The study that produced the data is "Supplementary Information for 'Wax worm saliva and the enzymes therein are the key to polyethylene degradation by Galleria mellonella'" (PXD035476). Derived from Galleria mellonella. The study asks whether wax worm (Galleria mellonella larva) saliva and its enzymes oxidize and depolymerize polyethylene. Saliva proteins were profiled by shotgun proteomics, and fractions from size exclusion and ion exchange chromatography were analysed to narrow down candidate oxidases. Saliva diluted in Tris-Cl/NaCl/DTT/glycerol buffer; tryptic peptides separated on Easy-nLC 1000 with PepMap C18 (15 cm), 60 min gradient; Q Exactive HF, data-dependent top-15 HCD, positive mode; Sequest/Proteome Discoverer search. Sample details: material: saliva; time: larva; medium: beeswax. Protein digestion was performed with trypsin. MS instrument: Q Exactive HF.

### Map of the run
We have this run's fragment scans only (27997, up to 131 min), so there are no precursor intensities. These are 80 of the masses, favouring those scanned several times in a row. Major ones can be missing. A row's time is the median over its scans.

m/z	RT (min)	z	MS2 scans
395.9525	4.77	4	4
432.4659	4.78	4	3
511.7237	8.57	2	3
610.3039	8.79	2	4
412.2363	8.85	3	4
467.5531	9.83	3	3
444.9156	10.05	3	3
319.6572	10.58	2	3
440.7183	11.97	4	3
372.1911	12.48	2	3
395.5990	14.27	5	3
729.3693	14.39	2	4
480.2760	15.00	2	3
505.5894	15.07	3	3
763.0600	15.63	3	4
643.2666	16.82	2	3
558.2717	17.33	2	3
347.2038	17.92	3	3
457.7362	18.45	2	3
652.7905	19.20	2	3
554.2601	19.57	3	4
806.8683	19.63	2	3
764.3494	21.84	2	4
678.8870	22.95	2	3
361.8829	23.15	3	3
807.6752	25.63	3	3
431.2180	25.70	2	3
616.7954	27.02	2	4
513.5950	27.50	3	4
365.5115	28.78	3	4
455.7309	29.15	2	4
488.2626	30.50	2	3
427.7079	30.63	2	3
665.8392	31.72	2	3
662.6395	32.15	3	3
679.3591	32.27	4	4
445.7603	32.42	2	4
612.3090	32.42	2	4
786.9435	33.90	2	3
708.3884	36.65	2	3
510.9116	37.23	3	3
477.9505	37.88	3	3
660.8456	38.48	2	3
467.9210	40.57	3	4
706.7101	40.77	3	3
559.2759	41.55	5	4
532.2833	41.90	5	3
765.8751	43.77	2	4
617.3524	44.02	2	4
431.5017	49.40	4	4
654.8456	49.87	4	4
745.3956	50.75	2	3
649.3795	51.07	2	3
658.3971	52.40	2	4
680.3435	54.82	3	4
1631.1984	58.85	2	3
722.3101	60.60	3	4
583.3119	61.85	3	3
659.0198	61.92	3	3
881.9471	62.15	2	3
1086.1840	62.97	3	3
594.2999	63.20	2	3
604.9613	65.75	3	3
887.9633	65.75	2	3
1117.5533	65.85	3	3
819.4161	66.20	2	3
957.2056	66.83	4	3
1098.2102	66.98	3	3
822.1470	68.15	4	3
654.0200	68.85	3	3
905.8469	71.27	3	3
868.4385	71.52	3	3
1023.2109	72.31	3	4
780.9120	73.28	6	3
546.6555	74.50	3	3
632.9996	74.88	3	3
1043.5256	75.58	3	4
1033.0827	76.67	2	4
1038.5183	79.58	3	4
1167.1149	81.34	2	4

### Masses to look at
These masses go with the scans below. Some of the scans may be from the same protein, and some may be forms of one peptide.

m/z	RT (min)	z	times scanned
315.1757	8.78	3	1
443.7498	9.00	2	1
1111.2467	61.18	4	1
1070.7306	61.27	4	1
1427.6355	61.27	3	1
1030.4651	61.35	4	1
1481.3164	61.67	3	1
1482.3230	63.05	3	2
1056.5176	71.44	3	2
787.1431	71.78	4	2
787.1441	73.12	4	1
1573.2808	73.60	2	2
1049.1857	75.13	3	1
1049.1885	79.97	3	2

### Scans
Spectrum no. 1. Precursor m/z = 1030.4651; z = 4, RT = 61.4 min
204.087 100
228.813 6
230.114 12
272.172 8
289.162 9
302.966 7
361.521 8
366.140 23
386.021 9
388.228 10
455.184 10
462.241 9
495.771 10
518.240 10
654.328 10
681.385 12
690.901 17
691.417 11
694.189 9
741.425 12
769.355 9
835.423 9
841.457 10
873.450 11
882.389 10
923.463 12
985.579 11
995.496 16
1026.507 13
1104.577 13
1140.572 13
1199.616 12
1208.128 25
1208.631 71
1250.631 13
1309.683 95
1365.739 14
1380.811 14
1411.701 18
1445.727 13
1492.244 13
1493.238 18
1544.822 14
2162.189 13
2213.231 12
Explained peaks: {"y3": 289.162, "y4": 388.228, "y9²⁺": 495.771, "y10": 1104.577, "y13": 1445.727, "y17²⁺": 923.463, "b3": 230.114, "ox HexNAc": 204.087, "ox HexHexNAc": 366.140, "Y1³⁺": 873.450, "Y0²⁺": 1208.128, "Y3²⁺": 1492.244, "Y0²⁺+i": 1208.631}
Interpretation: SAALN[Glycan:HexNAc2Hex8]LTAEVFGHNFNVLEVGGR via the M+1 peak
Certainty: 90%

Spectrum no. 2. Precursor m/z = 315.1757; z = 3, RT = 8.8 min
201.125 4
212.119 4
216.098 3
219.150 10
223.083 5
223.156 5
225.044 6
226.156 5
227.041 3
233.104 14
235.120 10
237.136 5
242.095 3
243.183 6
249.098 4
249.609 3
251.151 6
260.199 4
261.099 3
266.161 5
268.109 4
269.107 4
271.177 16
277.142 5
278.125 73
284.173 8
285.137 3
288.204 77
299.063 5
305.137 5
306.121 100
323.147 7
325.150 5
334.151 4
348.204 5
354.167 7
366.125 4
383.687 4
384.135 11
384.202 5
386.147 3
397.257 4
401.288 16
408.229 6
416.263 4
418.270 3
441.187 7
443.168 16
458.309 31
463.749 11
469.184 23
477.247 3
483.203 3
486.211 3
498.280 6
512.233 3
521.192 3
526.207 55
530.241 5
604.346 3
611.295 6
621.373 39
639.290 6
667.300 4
Explained peaks: {"y2": 288.204, "y3": 401.288, "y4": 458.309, "y5": 621.373, "y6²⁺": 408.229, "b2": 323.147, "b3": 486.211, "y2-NH3": 271.177, "y5-NH3": 604.346, "b2-H2O": 305.137, "b2-NH3": 306.121, "b3-NH3": 469.184, "b4-NH3": 526.207, "b5-NH3": 639.290}
Interpretation: QH[Carbamidomethyl]YGLIR
Certainty: 90%

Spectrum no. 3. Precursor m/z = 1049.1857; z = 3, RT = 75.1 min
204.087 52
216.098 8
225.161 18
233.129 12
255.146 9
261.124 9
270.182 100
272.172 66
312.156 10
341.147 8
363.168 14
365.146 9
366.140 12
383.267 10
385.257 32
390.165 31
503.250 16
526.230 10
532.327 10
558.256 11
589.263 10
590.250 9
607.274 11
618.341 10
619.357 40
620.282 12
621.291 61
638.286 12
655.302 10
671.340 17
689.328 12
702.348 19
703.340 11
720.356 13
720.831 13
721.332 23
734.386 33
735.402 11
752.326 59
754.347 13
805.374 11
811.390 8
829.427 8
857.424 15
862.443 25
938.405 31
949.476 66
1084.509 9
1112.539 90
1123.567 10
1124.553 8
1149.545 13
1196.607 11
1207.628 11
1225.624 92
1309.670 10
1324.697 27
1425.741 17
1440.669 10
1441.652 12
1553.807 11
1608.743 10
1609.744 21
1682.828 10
Explained peaks: {"y2": 272.172, "y3": 385.257, "y4": 532.327, "y5": 619.357, "y6": 734.386, "y7": 862.443, "y8": 949.476, "y9": 1112.539, "y10": 1225.624, "y11": 1324.697, "y12": 1425.741, "y13": 1553.807, "y14": 1682.828, "b5": 607.274, "b6": 720.356, "b11": 1149.545, "y2-NH3": 255.146, "b3-H2O": 312.156, "b5-H2O": 589.263, "b5-NH3": 590.250, "b6-H2O": 702.348, "SQ internal": 216.098, "SYN internal": 365.146}
Interpretation: ELSYNIDSAGVGGTVEQTVIYSQDSFLPR
Certainty: 99%

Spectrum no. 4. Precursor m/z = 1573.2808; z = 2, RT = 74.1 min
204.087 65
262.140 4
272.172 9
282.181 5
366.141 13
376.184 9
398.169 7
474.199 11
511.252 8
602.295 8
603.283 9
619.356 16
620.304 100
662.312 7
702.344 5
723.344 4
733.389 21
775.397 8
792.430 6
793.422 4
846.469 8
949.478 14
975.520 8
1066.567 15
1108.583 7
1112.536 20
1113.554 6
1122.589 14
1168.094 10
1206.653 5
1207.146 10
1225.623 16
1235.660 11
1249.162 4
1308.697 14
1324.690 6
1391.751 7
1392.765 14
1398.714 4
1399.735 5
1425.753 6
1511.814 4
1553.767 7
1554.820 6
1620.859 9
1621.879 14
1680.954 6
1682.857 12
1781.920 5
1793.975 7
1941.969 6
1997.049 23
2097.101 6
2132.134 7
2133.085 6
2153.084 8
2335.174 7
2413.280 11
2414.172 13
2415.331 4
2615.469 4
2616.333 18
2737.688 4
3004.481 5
The same neutral mass as scan 3, in a different charge state. Shared peaks include scan 3's y2, y5, y8, y9, y10, y11, y12 and y14.
Explained peaks: {"y2": 272.172, "y5": 619.356, "y8": 949.478, "y9": 1112.536, "y10": 1225.623, "y11": 1324.690, "y12": 1425.753, "y14": 1682.857, "y15": 1781.920, "y20": 2153.084, "b6-H2O": 702.344}
Interpretation: ELSYNIDSAGVGGTVEQTVIYSQDSFLPR
Certainty: 90%

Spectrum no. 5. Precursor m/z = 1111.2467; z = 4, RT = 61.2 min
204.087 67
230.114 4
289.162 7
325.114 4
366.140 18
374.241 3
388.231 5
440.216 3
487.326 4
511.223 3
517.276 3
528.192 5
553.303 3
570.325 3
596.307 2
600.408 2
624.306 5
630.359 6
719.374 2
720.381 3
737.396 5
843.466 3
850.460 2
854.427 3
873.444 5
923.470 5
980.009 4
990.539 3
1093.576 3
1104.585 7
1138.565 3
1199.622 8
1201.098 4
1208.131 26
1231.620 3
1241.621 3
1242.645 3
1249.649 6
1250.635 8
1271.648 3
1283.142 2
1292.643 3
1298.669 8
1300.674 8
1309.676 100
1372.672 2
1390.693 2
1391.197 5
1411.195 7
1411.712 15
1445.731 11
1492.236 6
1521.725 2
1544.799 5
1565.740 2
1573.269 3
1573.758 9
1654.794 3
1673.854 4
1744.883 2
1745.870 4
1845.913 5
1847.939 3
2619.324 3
Explained peaks: {"y3": 289.162, "y4": 388.231, "y5": 517.276, "y6": 630.359, "y8": 843.466, "y9": 990.539, "y10": 1104.585, "y12": 1298.669, "y13": 1445.731, "y14": 1544.799, "y15": 1673.854, "y16": 1744.883, "y17": 1845.913, "y17²⁺": 923.470, "y18²⁺": 980.009, "y20²⁺": 1093.576, "b3": 230.114, "b6": 570.325, "b5-NH3": 440.216, "b6-NH3": 553.303, "b9-NH3": 854.427, "ox HexNAc": 204.087, "ox HexHexNAc": 366.140, "ox Hex2HexNAc": 528.192, "Y1³⁺": 873.444, "Y0²⁺": 1208.131, "Y1²⁺": 1309.676, "Y2²⁺": 1411.195, "Y3²⁺": 1492.236, "Y4²⁺": 1573.269, "Y4²⁺+i": 1573.758}
Interpretation: SAALNLTAEVFGHNFNVLEVGGR carrying about 2027 Da of N-glycan of unsettled composition
Certainty: 90%

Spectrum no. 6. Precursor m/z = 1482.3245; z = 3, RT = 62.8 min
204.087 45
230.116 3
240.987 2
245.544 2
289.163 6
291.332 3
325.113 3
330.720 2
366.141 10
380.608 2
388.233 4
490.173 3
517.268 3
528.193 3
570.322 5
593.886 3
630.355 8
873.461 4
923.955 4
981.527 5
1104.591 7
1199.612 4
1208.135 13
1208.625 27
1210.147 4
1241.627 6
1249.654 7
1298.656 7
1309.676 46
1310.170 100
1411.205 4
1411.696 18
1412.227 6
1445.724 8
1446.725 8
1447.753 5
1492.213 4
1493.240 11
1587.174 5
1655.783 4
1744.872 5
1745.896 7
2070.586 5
Explained peaks: {"y3": 289.163, "y4": 388.233, "y5": 517.268, "y6": 630.355, "y10": 1104.591, "y11": 1241.627, "y12": 1298.656, "y13": 1445.724, "y16": 1744.872, "b3": 230.116, "b6": 570.322, "ox HexNAc": 204.087, "ox HexHexNAc": 366.141, "ox Hex2HexNAc": 528.193, "Y1³⁺": 873.461, "Y0²⁺": 1208.135, "Y1²⁺": 1309.676, "Y2²⁺": 1411.205, "Y3²⁺": 1492.213, "Y1²⁺+i": 1310.170, "Y2²⁺+i": 1411.696, "y13+i": 1446.725}
Interpretation: SAALN[Glycan:HexNAc6Hex5]LTAEVFGHNFNVLEVGGR via the M+1 peak
Certainty: 90%

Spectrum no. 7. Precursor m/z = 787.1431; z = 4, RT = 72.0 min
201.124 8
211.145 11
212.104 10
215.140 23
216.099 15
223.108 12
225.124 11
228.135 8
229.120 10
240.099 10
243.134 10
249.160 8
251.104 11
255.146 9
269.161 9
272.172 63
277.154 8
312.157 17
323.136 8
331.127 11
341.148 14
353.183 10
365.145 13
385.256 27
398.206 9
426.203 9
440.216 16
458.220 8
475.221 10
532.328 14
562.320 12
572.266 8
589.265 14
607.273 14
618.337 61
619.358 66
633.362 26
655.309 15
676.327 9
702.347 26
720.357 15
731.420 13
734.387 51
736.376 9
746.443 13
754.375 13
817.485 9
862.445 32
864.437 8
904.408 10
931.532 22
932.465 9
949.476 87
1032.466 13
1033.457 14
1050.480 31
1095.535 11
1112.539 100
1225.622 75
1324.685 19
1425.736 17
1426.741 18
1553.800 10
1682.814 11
The same neutral mass as scan 4, in a different charge state, but 2 min earlier. The peaks in common include that scan's y2, y5, y8, y9, y10, y11 and y12.
Explained peaks: {"y2": 272.172, "y3": 385.256, "y4": 532.328, "y5": 619.358, "y6": 734.387, "y7": 862.445, "y8": 949.476, "y9": 1112.539, "y10": 1225.622, "y11": 1324.685, "y12": 1425.736, "y13": 1553.800, "b2": 243.134, "b5": 607.273, "b6": 720.357, "b10": 1050.480, "y2-NH3": 255.146, "b2-H2O": 225.124, "b3-H2O": 312.157, "b4-H2O": 475.221, "b5-H2O": 589.265, "b6-H2O": 702.347, "b8-H2O": 904.408, "b10-H2O": 1032.466, "b10-NH3": 1033.457, "a2": 215.140, "LS internal": 201.124, "LP internal": 211.145, "SQ internal": 216.099, "SY-CO internal": 223.108, "NI internal": 228.135, "ID internal": 229.120, "IY-CO internal": 249.160, "SY internal": 251.104, "IY internal": 277.154, "SQD internal": 331.127, "SYN internal": 365.145, "y12+i": 1426.741}
Interpretation: ELSYNIDSAGVGGTVEQTVIYSQDSFLPR
Certainty: 99%

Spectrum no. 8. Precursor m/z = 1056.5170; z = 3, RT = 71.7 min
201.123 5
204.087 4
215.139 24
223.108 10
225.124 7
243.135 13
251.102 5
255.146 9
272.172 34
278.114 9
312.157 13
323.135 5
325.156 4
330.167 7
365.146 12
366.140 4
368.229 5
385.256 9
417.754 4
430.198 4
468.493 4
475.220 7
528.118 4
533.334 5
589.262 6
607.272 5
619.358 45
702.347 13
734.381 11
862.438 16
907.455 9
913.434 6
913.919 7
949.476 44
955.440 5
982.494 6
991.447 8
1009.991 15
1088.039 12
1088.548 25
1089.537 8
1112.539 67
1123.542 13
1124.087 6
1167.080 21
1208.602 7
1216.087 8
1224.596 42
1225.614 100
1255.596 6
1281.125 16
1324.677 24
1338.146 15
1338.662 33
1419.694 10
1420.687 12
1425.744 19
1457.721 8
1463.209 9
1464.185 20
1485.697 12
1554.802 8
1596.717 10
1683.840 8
Compared with scan 4, this peptide measures about 21.98 Da heavier. Shared peaks include that scan's y2, y5, y8, y9, y10, y11 and y12.
Explained peaks: {"y2": 272.172, "y3": 385.256, "y5": 619.358, "y6": 734.381, "y7": 862.438, "y8": 949.476, "y9": 1112.539, "y10": 1225.614, "y11": 1324.677, "y12": 1425.744, "y18²⁺": 1009.991, "y20²⁺": 1088.039, "y21²⁺": 1123.542, "y22²⁺": 1167.080, "y23²⁺": 1224.596, "y24²⁺": 1281.125, "y25²⁺": 1338.146, "y26²⁺": 1419.694, "y27²⁺": 1463.209, "b2": 243.135, "b3": 330.167, "b5": 607.272, "y2-NH3": 255.146, "y3-NH3": 368.229, "y10-NH3": 1208.602, "y23-NH3²⁺": 1216.087, "b2-H2O": 225.124, "b3-H2O": 312.157, "b4-H2O": 475.220, "b5-H2O": 589.262, "b6-H2O": 702.347, "b16-H2O": 1596.717, "a2": 215.139, "LS internal": 201.123, "SY-CO internal": 223.108, "SY internal": 251.102, "YN internal": 278.114, "SYN internal": 365.146, "y20²⁺+i": 1088.548}
Interpretation: ELSYNIDSAGVGGTVEQTVIYSQDSFLPR and a sodium ion in place of a proton (+21.982 Da), position not fixed by the fragments
Certainty: 90%

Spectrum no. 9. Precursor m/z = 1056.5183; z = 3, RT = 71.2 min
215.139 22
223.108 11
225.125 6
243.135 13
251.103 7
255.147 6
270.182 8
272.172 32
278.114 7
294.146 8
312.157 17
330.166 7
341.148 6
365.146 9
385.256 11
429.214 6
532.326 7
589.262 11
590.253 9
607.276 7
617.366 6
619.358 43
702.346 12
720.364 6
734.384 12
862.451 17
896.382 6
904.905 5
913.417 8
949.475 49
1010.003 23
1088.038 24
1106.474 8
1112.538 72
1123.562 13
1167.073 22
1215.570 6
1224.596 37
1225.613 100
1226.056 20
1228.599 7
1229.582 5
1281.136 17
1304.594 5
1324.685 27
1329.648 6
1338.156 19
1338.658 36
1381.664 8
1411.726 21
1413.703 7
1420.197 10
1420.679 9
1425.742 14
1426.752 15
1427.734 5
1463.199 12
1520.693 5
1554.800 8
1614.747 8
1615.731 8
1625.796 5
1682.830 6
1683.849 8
Same precursor as scan 8. The peaks in common include scan 8's y18²⁺, y20²⁺, y21²⁺, y22²⁺, y23²⁺, y24²⁺, y25²⁺ and y27²⁺.
Explained peaks: {"y2": 272.172, "y3": 385.256, "y4": 532.326, "y5": 619.358, "y6": 734.384, "y7": 862.451, "y8": 949.475, "y9": 1112.538, "y10": 1225.613, "y11": 1324.685, "y12": 1425.742, "y18²⁺": 1010.003, "y20²⁺": 1088.038, "y21²⁺": 1123.562, "y22²⁺": 1167.073, "y23²⁺": 1224.596, "y24²⁺": 1281.136, "y25²⁺": 1338.156, "y27²⁺": 1463.199, "b2": 243.135, "b3": 330.166, "b5": 607.276, "b6": 720.364, "b16": 1614.747, "y2-NH3": 255.147, "y23-H2O²⁺": 1215.570, "y25-NH3²⁺": 1329.648, "b2-H2O": 225.125, "b3-H2O": 312.157, "b5-H2O": 589.262, "b5-NH3": 590.253, "b6-H2O": 702.346, "a2": 215.139, "SY-CO internal": 223.108, "SY internal": 251.103, "YN internal": 278.114, "SYN internal": 365.146, "y25²⁺+i": 1338.658, "y12+i": 1426.752}
Interpretation: ELSYNIDSAGVGGTVEQTVIYSQDSFLPR + a sodium ion in place of a proton (+21.982 Da) (site open)
Certainty: 90%

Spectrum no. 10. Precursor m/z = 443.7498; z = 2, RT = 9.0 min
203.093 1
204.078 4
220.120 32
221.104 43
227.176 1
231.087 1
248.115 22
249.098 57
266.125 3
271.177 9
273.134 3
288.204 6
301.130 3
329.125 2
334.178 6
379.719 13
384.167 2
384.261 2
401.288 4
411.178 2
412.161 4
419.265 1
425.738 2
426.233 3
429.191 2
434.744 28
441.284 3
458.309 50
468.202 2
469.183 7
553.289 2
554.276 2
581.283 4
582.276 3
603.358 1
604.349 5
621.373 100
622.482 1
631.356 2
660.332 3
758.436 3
Against scan 2, the neutral mass is about 57.02 Da lighter. Recurring here: scan 2's y2, y3, y4 and y5. Shifted by that mass, divided by the ion's charge: that scan's b2 to 266.125, b3 to 429.191, y6²⁺ to 379.719.
Explained peaks: {"y2": 288.204, "y3": 401.288, "y4": 458.309, "y5": 621.373, "y6": 758.436, "y6²⁺": 379.719, "b2": 266.125, "b3": 429.191, "y2-NH3": 271.177, "y3-NH3": 384.261, "y4-NH3": 441.284, "y5-NH3": 604.349, "b2-H2O": 248.115, "b2-NH3": 249.098, "b3-H2O": 411.178, "b3-NH3": 412.161, "b4-H2O": 468.202, "b4-NH3": 469.183, "b5-H2O": 581.283, "parent-H2O²⁺": 434.744, "LI internal": 227.176, "HY-CO internal": 273.134, "HY internal": 301.130, "YGL internal": 334.178}
Interpretation: QHYGLIR
Certainty: 99%

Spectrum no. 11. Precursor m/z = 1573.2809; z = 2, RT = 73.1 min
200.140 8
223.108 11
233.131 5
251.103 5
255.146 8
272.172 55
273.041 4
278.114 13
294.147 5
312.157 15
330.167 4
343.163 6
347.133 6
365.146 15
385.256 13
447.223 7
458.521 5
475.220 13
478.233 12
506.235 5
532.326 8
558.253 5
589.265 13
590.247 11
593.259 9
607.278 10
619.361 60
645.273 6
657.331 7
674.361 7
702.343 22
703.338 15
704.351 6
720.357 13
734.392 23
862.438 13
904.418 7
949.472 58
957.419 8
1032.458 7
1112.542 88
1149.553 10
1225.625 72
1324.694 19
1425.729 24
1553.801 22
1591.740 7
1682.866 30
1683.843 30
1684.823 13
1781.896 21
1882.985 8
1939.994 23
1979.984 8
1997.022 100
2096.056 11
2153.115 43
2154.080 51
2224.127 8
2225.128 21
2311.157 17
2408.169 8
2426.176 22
The same precursor as scan 4. Recurring here: that scan's y8, y9, y10, y11, y12, y14, y15 and y20.
Explained peaks: {"y2": 272.172, "y3": 385.256, "y4": 532.326, "y5": 619.361, "y6": 734.392, "y7": 862.438, "y8": 949.472, "y9": 1112.542, "y10": 1225.625, "y11": 1324.694, "y12": 1425.729, "y13": 1553.801, "y14": 1682.866, "y15": 1781.896, "y16": 1882.985, "y17": 1939.994, "y18": 1997.022, "y19": 2096.056, "y20": 2153.115, "y21": 2224.127, "y22": 2311.157, "y23": 2426.176, "b3": 330.167, "b5": 607.278, "b6": 720.357, "b11": 1149.553, "y2-NH3": 255.146, "y18-NH3": 1979.984, "y23-H2O": 2408.169, "b3-H2O": 312.157, "b4-H2O": 475.220, "b5-H2O": 589.265, "b5-NH3": 590.247, "b6-H2O": 702.343, "b6-NH3": 703.338, "b8-H2O": 904.418, "b10-H2O": 1032.458, "SY-CO internal": 223.108, "SY internal": 251.103, "YN internal": 278.114, "NID internal": 343.163, "SYN internal": 365.146, "LSYN internal": 478.233, "y21+i": 2225.128}
Interpretation: ELSYNIDSAGVGGTVEQTVIYSQDSFLPR
Certainty: 99%

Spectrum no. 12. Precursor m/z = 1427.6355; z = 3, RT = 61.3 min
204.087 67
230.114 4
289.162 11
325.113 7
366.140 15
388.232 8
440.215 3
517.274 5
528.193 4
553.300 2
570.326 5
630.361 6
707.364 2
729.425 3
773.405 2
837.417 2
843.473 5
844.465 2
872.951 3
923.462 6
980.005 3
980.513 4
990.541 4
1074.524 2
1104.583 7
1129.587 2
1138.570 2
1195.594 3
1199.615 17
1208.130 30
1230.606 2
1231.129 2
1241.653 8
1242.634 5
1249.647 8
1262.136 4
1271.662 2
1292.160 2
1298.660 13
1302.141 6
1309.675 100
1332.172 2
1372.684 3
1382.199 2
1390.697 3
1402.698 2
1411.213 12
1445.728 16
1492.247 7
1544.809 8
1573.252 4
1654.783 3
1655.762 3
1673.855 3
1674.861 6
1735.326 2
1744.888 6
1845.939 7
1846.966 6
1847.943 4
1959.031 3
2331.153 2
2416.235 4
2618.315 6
Explained peaks: {"y3": 289.162, "y4": 388.232, "y5": 517.274, "y6": 630.361, "y7": 729.425, "y8": 843.473, "y9": 990.541, "y10": 1104.583, "y11": 1241.653, "y12": 1298.660, "y13": 1445.728, "y14": 1544.809, "y15": 1673.855, "y15²⁺": 837.417, "y16": 1744.888, "y16²⁺": 872.951, "y17": 1845.939, "y17²⁺": 923.462, "y18": 1959.031, "y18²⁺": 980.005, "b3": 230.114, "b6": 570.326, "b5-NH3": 440.215, "b6-NH3": 553.300, "ox HexNAc": 204.087, "ox HexHexNAc": 366.140, "ox Hex2HexNAc": 528.193, "Y0²⁺": 1208.130, "Y1²⁺": 1309.675, "Y2²⁺": 1411.213, "Y3²⁺": 1492.247, "Y4²⁺": 1573.252, "Y1": 2618.315, "y18²⁺+i": 980.513, "y15+i": 1674.861}
Interpretation: SAALN[Glycan:HexNAc2Hex9]LTAEVFGHNFNVLEVGGR via the M+1 peak
Certainty: 90%

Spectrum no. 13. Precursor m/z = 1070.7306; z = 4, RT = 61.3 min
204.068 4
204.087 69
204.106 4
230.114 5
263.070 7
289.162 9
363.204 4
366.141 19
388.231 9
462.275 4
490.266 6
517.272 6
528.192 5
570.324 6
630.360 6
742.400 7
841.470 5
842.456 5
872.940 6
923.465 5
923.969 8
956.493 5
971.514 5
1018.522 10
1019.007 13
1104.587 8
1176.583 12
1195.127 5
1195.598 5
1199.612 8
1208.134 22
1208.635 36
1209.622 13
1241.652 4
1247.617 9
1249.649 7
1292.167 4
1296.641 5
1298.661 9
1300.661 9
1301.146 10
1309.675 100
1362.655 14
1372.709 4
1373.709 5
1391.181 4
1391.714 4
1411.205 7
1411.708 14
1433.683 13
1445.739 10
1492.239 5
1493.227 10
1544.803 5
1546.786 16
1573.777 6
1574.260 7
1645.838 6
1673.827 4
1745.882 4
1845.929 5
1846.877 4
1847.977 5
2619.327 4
Explained peaks: {"y3": 289.162, "y4": 388.231, "y5": 517.272, "y6": 630.360, "y10": 1104.587, "y11": 1241.652, "y12": 1298.661, "y13": 1445.739, "y14": 1544.803, "y15": 1673.827, "y16²⁺": 872.940, "y17": 1845.929, "y17²⁺": 923.465, "b3": 230.114, "b6": 570.324, "b8": 742.400, "ox HexNAc": 204.087, "ox HexHexNAc": 366.141, "ox Hex2HexNAc": 528.192, "Y0²⁺": 1208.134, "Y1²⁺": 1309.675, "Y2²⁺": 1411.205, "Y3²⁺": 1492.239, "y17²⁺+i": 923.969, "Y0²⁺+i": 1208.635, "Y2²⁺+i": 1411.708}
Interpretation: SAALN[Glycan:HexNAc2Hex9]LTAEVFGHNFNVLEVGGR
Certainty: 90%

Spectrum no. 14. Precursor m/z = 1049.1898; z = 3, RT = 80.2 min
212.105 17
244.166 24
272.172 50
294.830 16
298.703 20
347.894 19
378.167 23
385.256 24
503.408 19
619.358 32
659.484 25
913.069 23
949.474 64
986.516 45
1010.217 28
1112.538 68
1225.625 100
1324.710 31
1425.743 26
The same neutral mass as scan 11, at another charge, but 7 min later. Recurring here: that scan's y2, y3, y5, y8, y9, y10 and y12.
Explained peaks: {"y2": 272.172, "y3": 385.256, "y5": 619.358, "y8": 949.474, "y9": 1112.538, "y10": 1225.625, "y12": 1425.743}
Interpretation: ELSYNIDSAGVGGTVEQTVIYSQDSFLPR
Certainty: 90%

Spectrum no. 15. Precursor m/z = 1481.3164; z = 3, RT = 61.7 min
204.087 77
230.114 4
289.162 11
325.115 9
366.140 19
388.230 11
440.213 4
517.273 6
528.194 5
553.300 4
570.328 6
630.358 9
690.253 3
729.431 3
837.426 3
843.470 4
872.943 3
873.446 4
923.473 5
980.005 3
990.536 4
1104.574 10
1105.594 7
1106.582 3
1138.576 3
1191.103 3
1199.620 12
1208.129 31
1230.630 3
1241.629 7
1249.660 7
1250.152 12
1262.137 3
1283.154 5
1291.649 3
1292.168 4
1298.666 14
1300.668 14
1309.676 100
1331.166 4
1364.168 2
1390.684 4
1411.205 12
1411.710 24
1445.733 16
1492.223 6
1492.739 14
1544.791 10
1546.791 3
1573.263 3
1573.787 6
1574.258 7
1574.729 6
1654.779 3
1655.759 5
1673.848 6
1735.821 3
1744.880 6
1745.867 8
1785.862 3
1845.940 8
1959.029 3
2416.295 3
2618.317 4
Explained peaks: {"y3": 289.162, "y4": 388.230, "y5": 517.273, "y6": 630.358, "y7": 729.431, "y8": 843.470, "y9": 990.536, "y10": 1104.574, "y11": 1241.629, "y12": 1298.666, "y13": 1445.733, "y14": 1544.791, "y15": 1673.848, "y15²⁺": 837.426, "y16": 1744.880, "y16²⁺": 872.943, "y17": 1845.940, "y17²⁺": 923.473, "y18": 1959.029, "y18²⁺": 980.005, "b3": 230.114, "b6": 570.328, "b17": 1785.862, "b5-NH3": 440.213, "b6-NH3": 553.300, "ox HexNAc": 204.087, "ox HexHexNAc": 366.140, "ox Hex2HexNAc": 528.194, "Y1³⁺": 873.446, "Y0²⁺": 1208.129, "Y1²⁺": 1309.676, "Y2²⁺": 1411.205, "Y3²⁺": 1492.223, "Y4²⁺": 1573.263, "Y1": 2618.317, "Y2²⁺+i": 1411.710}
Interpretation: SAALN[Glycan:HexNAc2Hex10]LTAEVFGHNFNVLEVGGR
Certainty: 90%

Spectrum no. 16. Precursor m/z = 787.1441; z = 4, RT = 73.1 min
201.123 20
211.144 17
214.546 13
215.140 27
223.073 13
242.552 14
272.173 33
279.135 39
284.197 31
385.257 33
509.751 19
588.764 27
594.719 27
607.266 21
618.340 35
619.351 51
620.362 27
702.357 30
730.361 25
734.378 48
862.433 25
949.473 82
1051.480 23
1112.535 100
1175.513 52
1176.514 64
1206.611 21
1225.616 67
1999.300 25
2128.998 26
The same neutral mass as scan 11, at another charge and at about the same time. Recurring here: that scan's y2, y3, y5, y6, y7, y8, y9 and y10.
Explained peaks: {"y2": 272.173, "y3": 385.257, "y5": 619.351, "y6": 734.378, "y7": 862.433, "y8": 949.473, "y9": 1112.535, "y10": 1225.616, "b5": 607.266, "b6-H2O": 702.357, "a2": 215.140, "LS internal": 201.123, "LP internal": 211.144}
Interpretation: ELSYNIDSAGVGGTVEQTVIYSQDSFLPR
Certainty: 90%

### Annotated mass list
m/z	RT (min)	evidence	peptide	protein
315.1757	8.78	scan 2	QH[Carbamidomethyl]YGLIR	Apolipophorin isoform X1 (A0A6J1X726)
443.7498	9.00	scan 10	QHYGLIR	Apolipophorin isoform X1 (A0A6J1X726)
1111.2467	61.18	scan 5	SAALNLTAEVFGHNFNVLEVGGR plus an N-glycan near 2027 Da; its composition is open	Apolipophorin isoform X1 (A0A6J1X726)
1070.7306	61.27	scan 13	SAALN[Glycan:HexNAc2Hex9]LTAEVFGHNFNVLEVGGR	Apolipophorin isoform X1 (A0A6J1X726)
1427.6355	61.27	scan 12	SAALN[Glycan:HexNAc2Hex9]LTAEVFGHNFNVLEVGGR via the M+1 peak	Apolipophorin isoform X1 (A0A6J1X726)
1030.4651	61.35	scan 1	SAALN[Glycan:HexNAc2Hex8]LTAEVFGHNFNVLEVGGR via the M+1 peak	Apolipophorin isoform X1 (A0A6J1X726)
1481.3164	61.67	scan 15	SAALN[Glycan:HexNAc2Hex10]LTAEVFGHNFNVLEVGGR	Apolipophorin isoform X1 (A0A6J1X726)
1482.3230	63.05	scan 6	SAALN[Glycan:HexNAc6Hex5]LTAEVFGHNFNVLEVGGR via the M+1 peak	Apolipophorin isoform X1 (A0A6J1X726)
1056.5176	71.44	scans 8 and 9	ELSYNIDSAGVGGTVEQTVIYSQDSFLPR with a sodium ion in place of a proton (+21.982 Da) (unlocalised)	Apolipophorin isoform X1 (A0A6J1X726)
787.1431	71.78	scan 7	ELSYNIDSAGVGGTVEQTVIYSQDSFLPR	Apolipophorin isoform X1 (A0A6J1X726)
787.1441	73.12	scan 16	ELSYNIDSAGVGGTVEQTVIYSQDSFLPR	Apolipophorin isoform X1 (A0A6J1X726)
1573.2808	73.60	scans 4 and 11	ELSYNIDSAGVGGTVEQTVIYSQDSFLPR	Apolipophorin isoform X1 (A0A6J1X726)
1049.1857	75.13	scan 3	ELSYNIDSAGVGGTVEQTVIYSQDSFLPR	Apolipophorin isoform X1 (A0A6J1X726)
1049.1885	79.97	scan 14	ELSYNIDSAGVGGTVEQTVIYSQDSFLPR	Apolipophorin isoform X1 (A0A6J1X726)

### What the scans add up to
- Scans 1, 2, 3, 4, 5, 6, 7, 8, 9, 10, 11, 12, 13, 14, 15 and 16: 3 peptides of Apolipophorin isoform X1 (LOC113521068, A0A6J1X726). These scans cover residues 589-595 and 612-663 of its 3305 residues.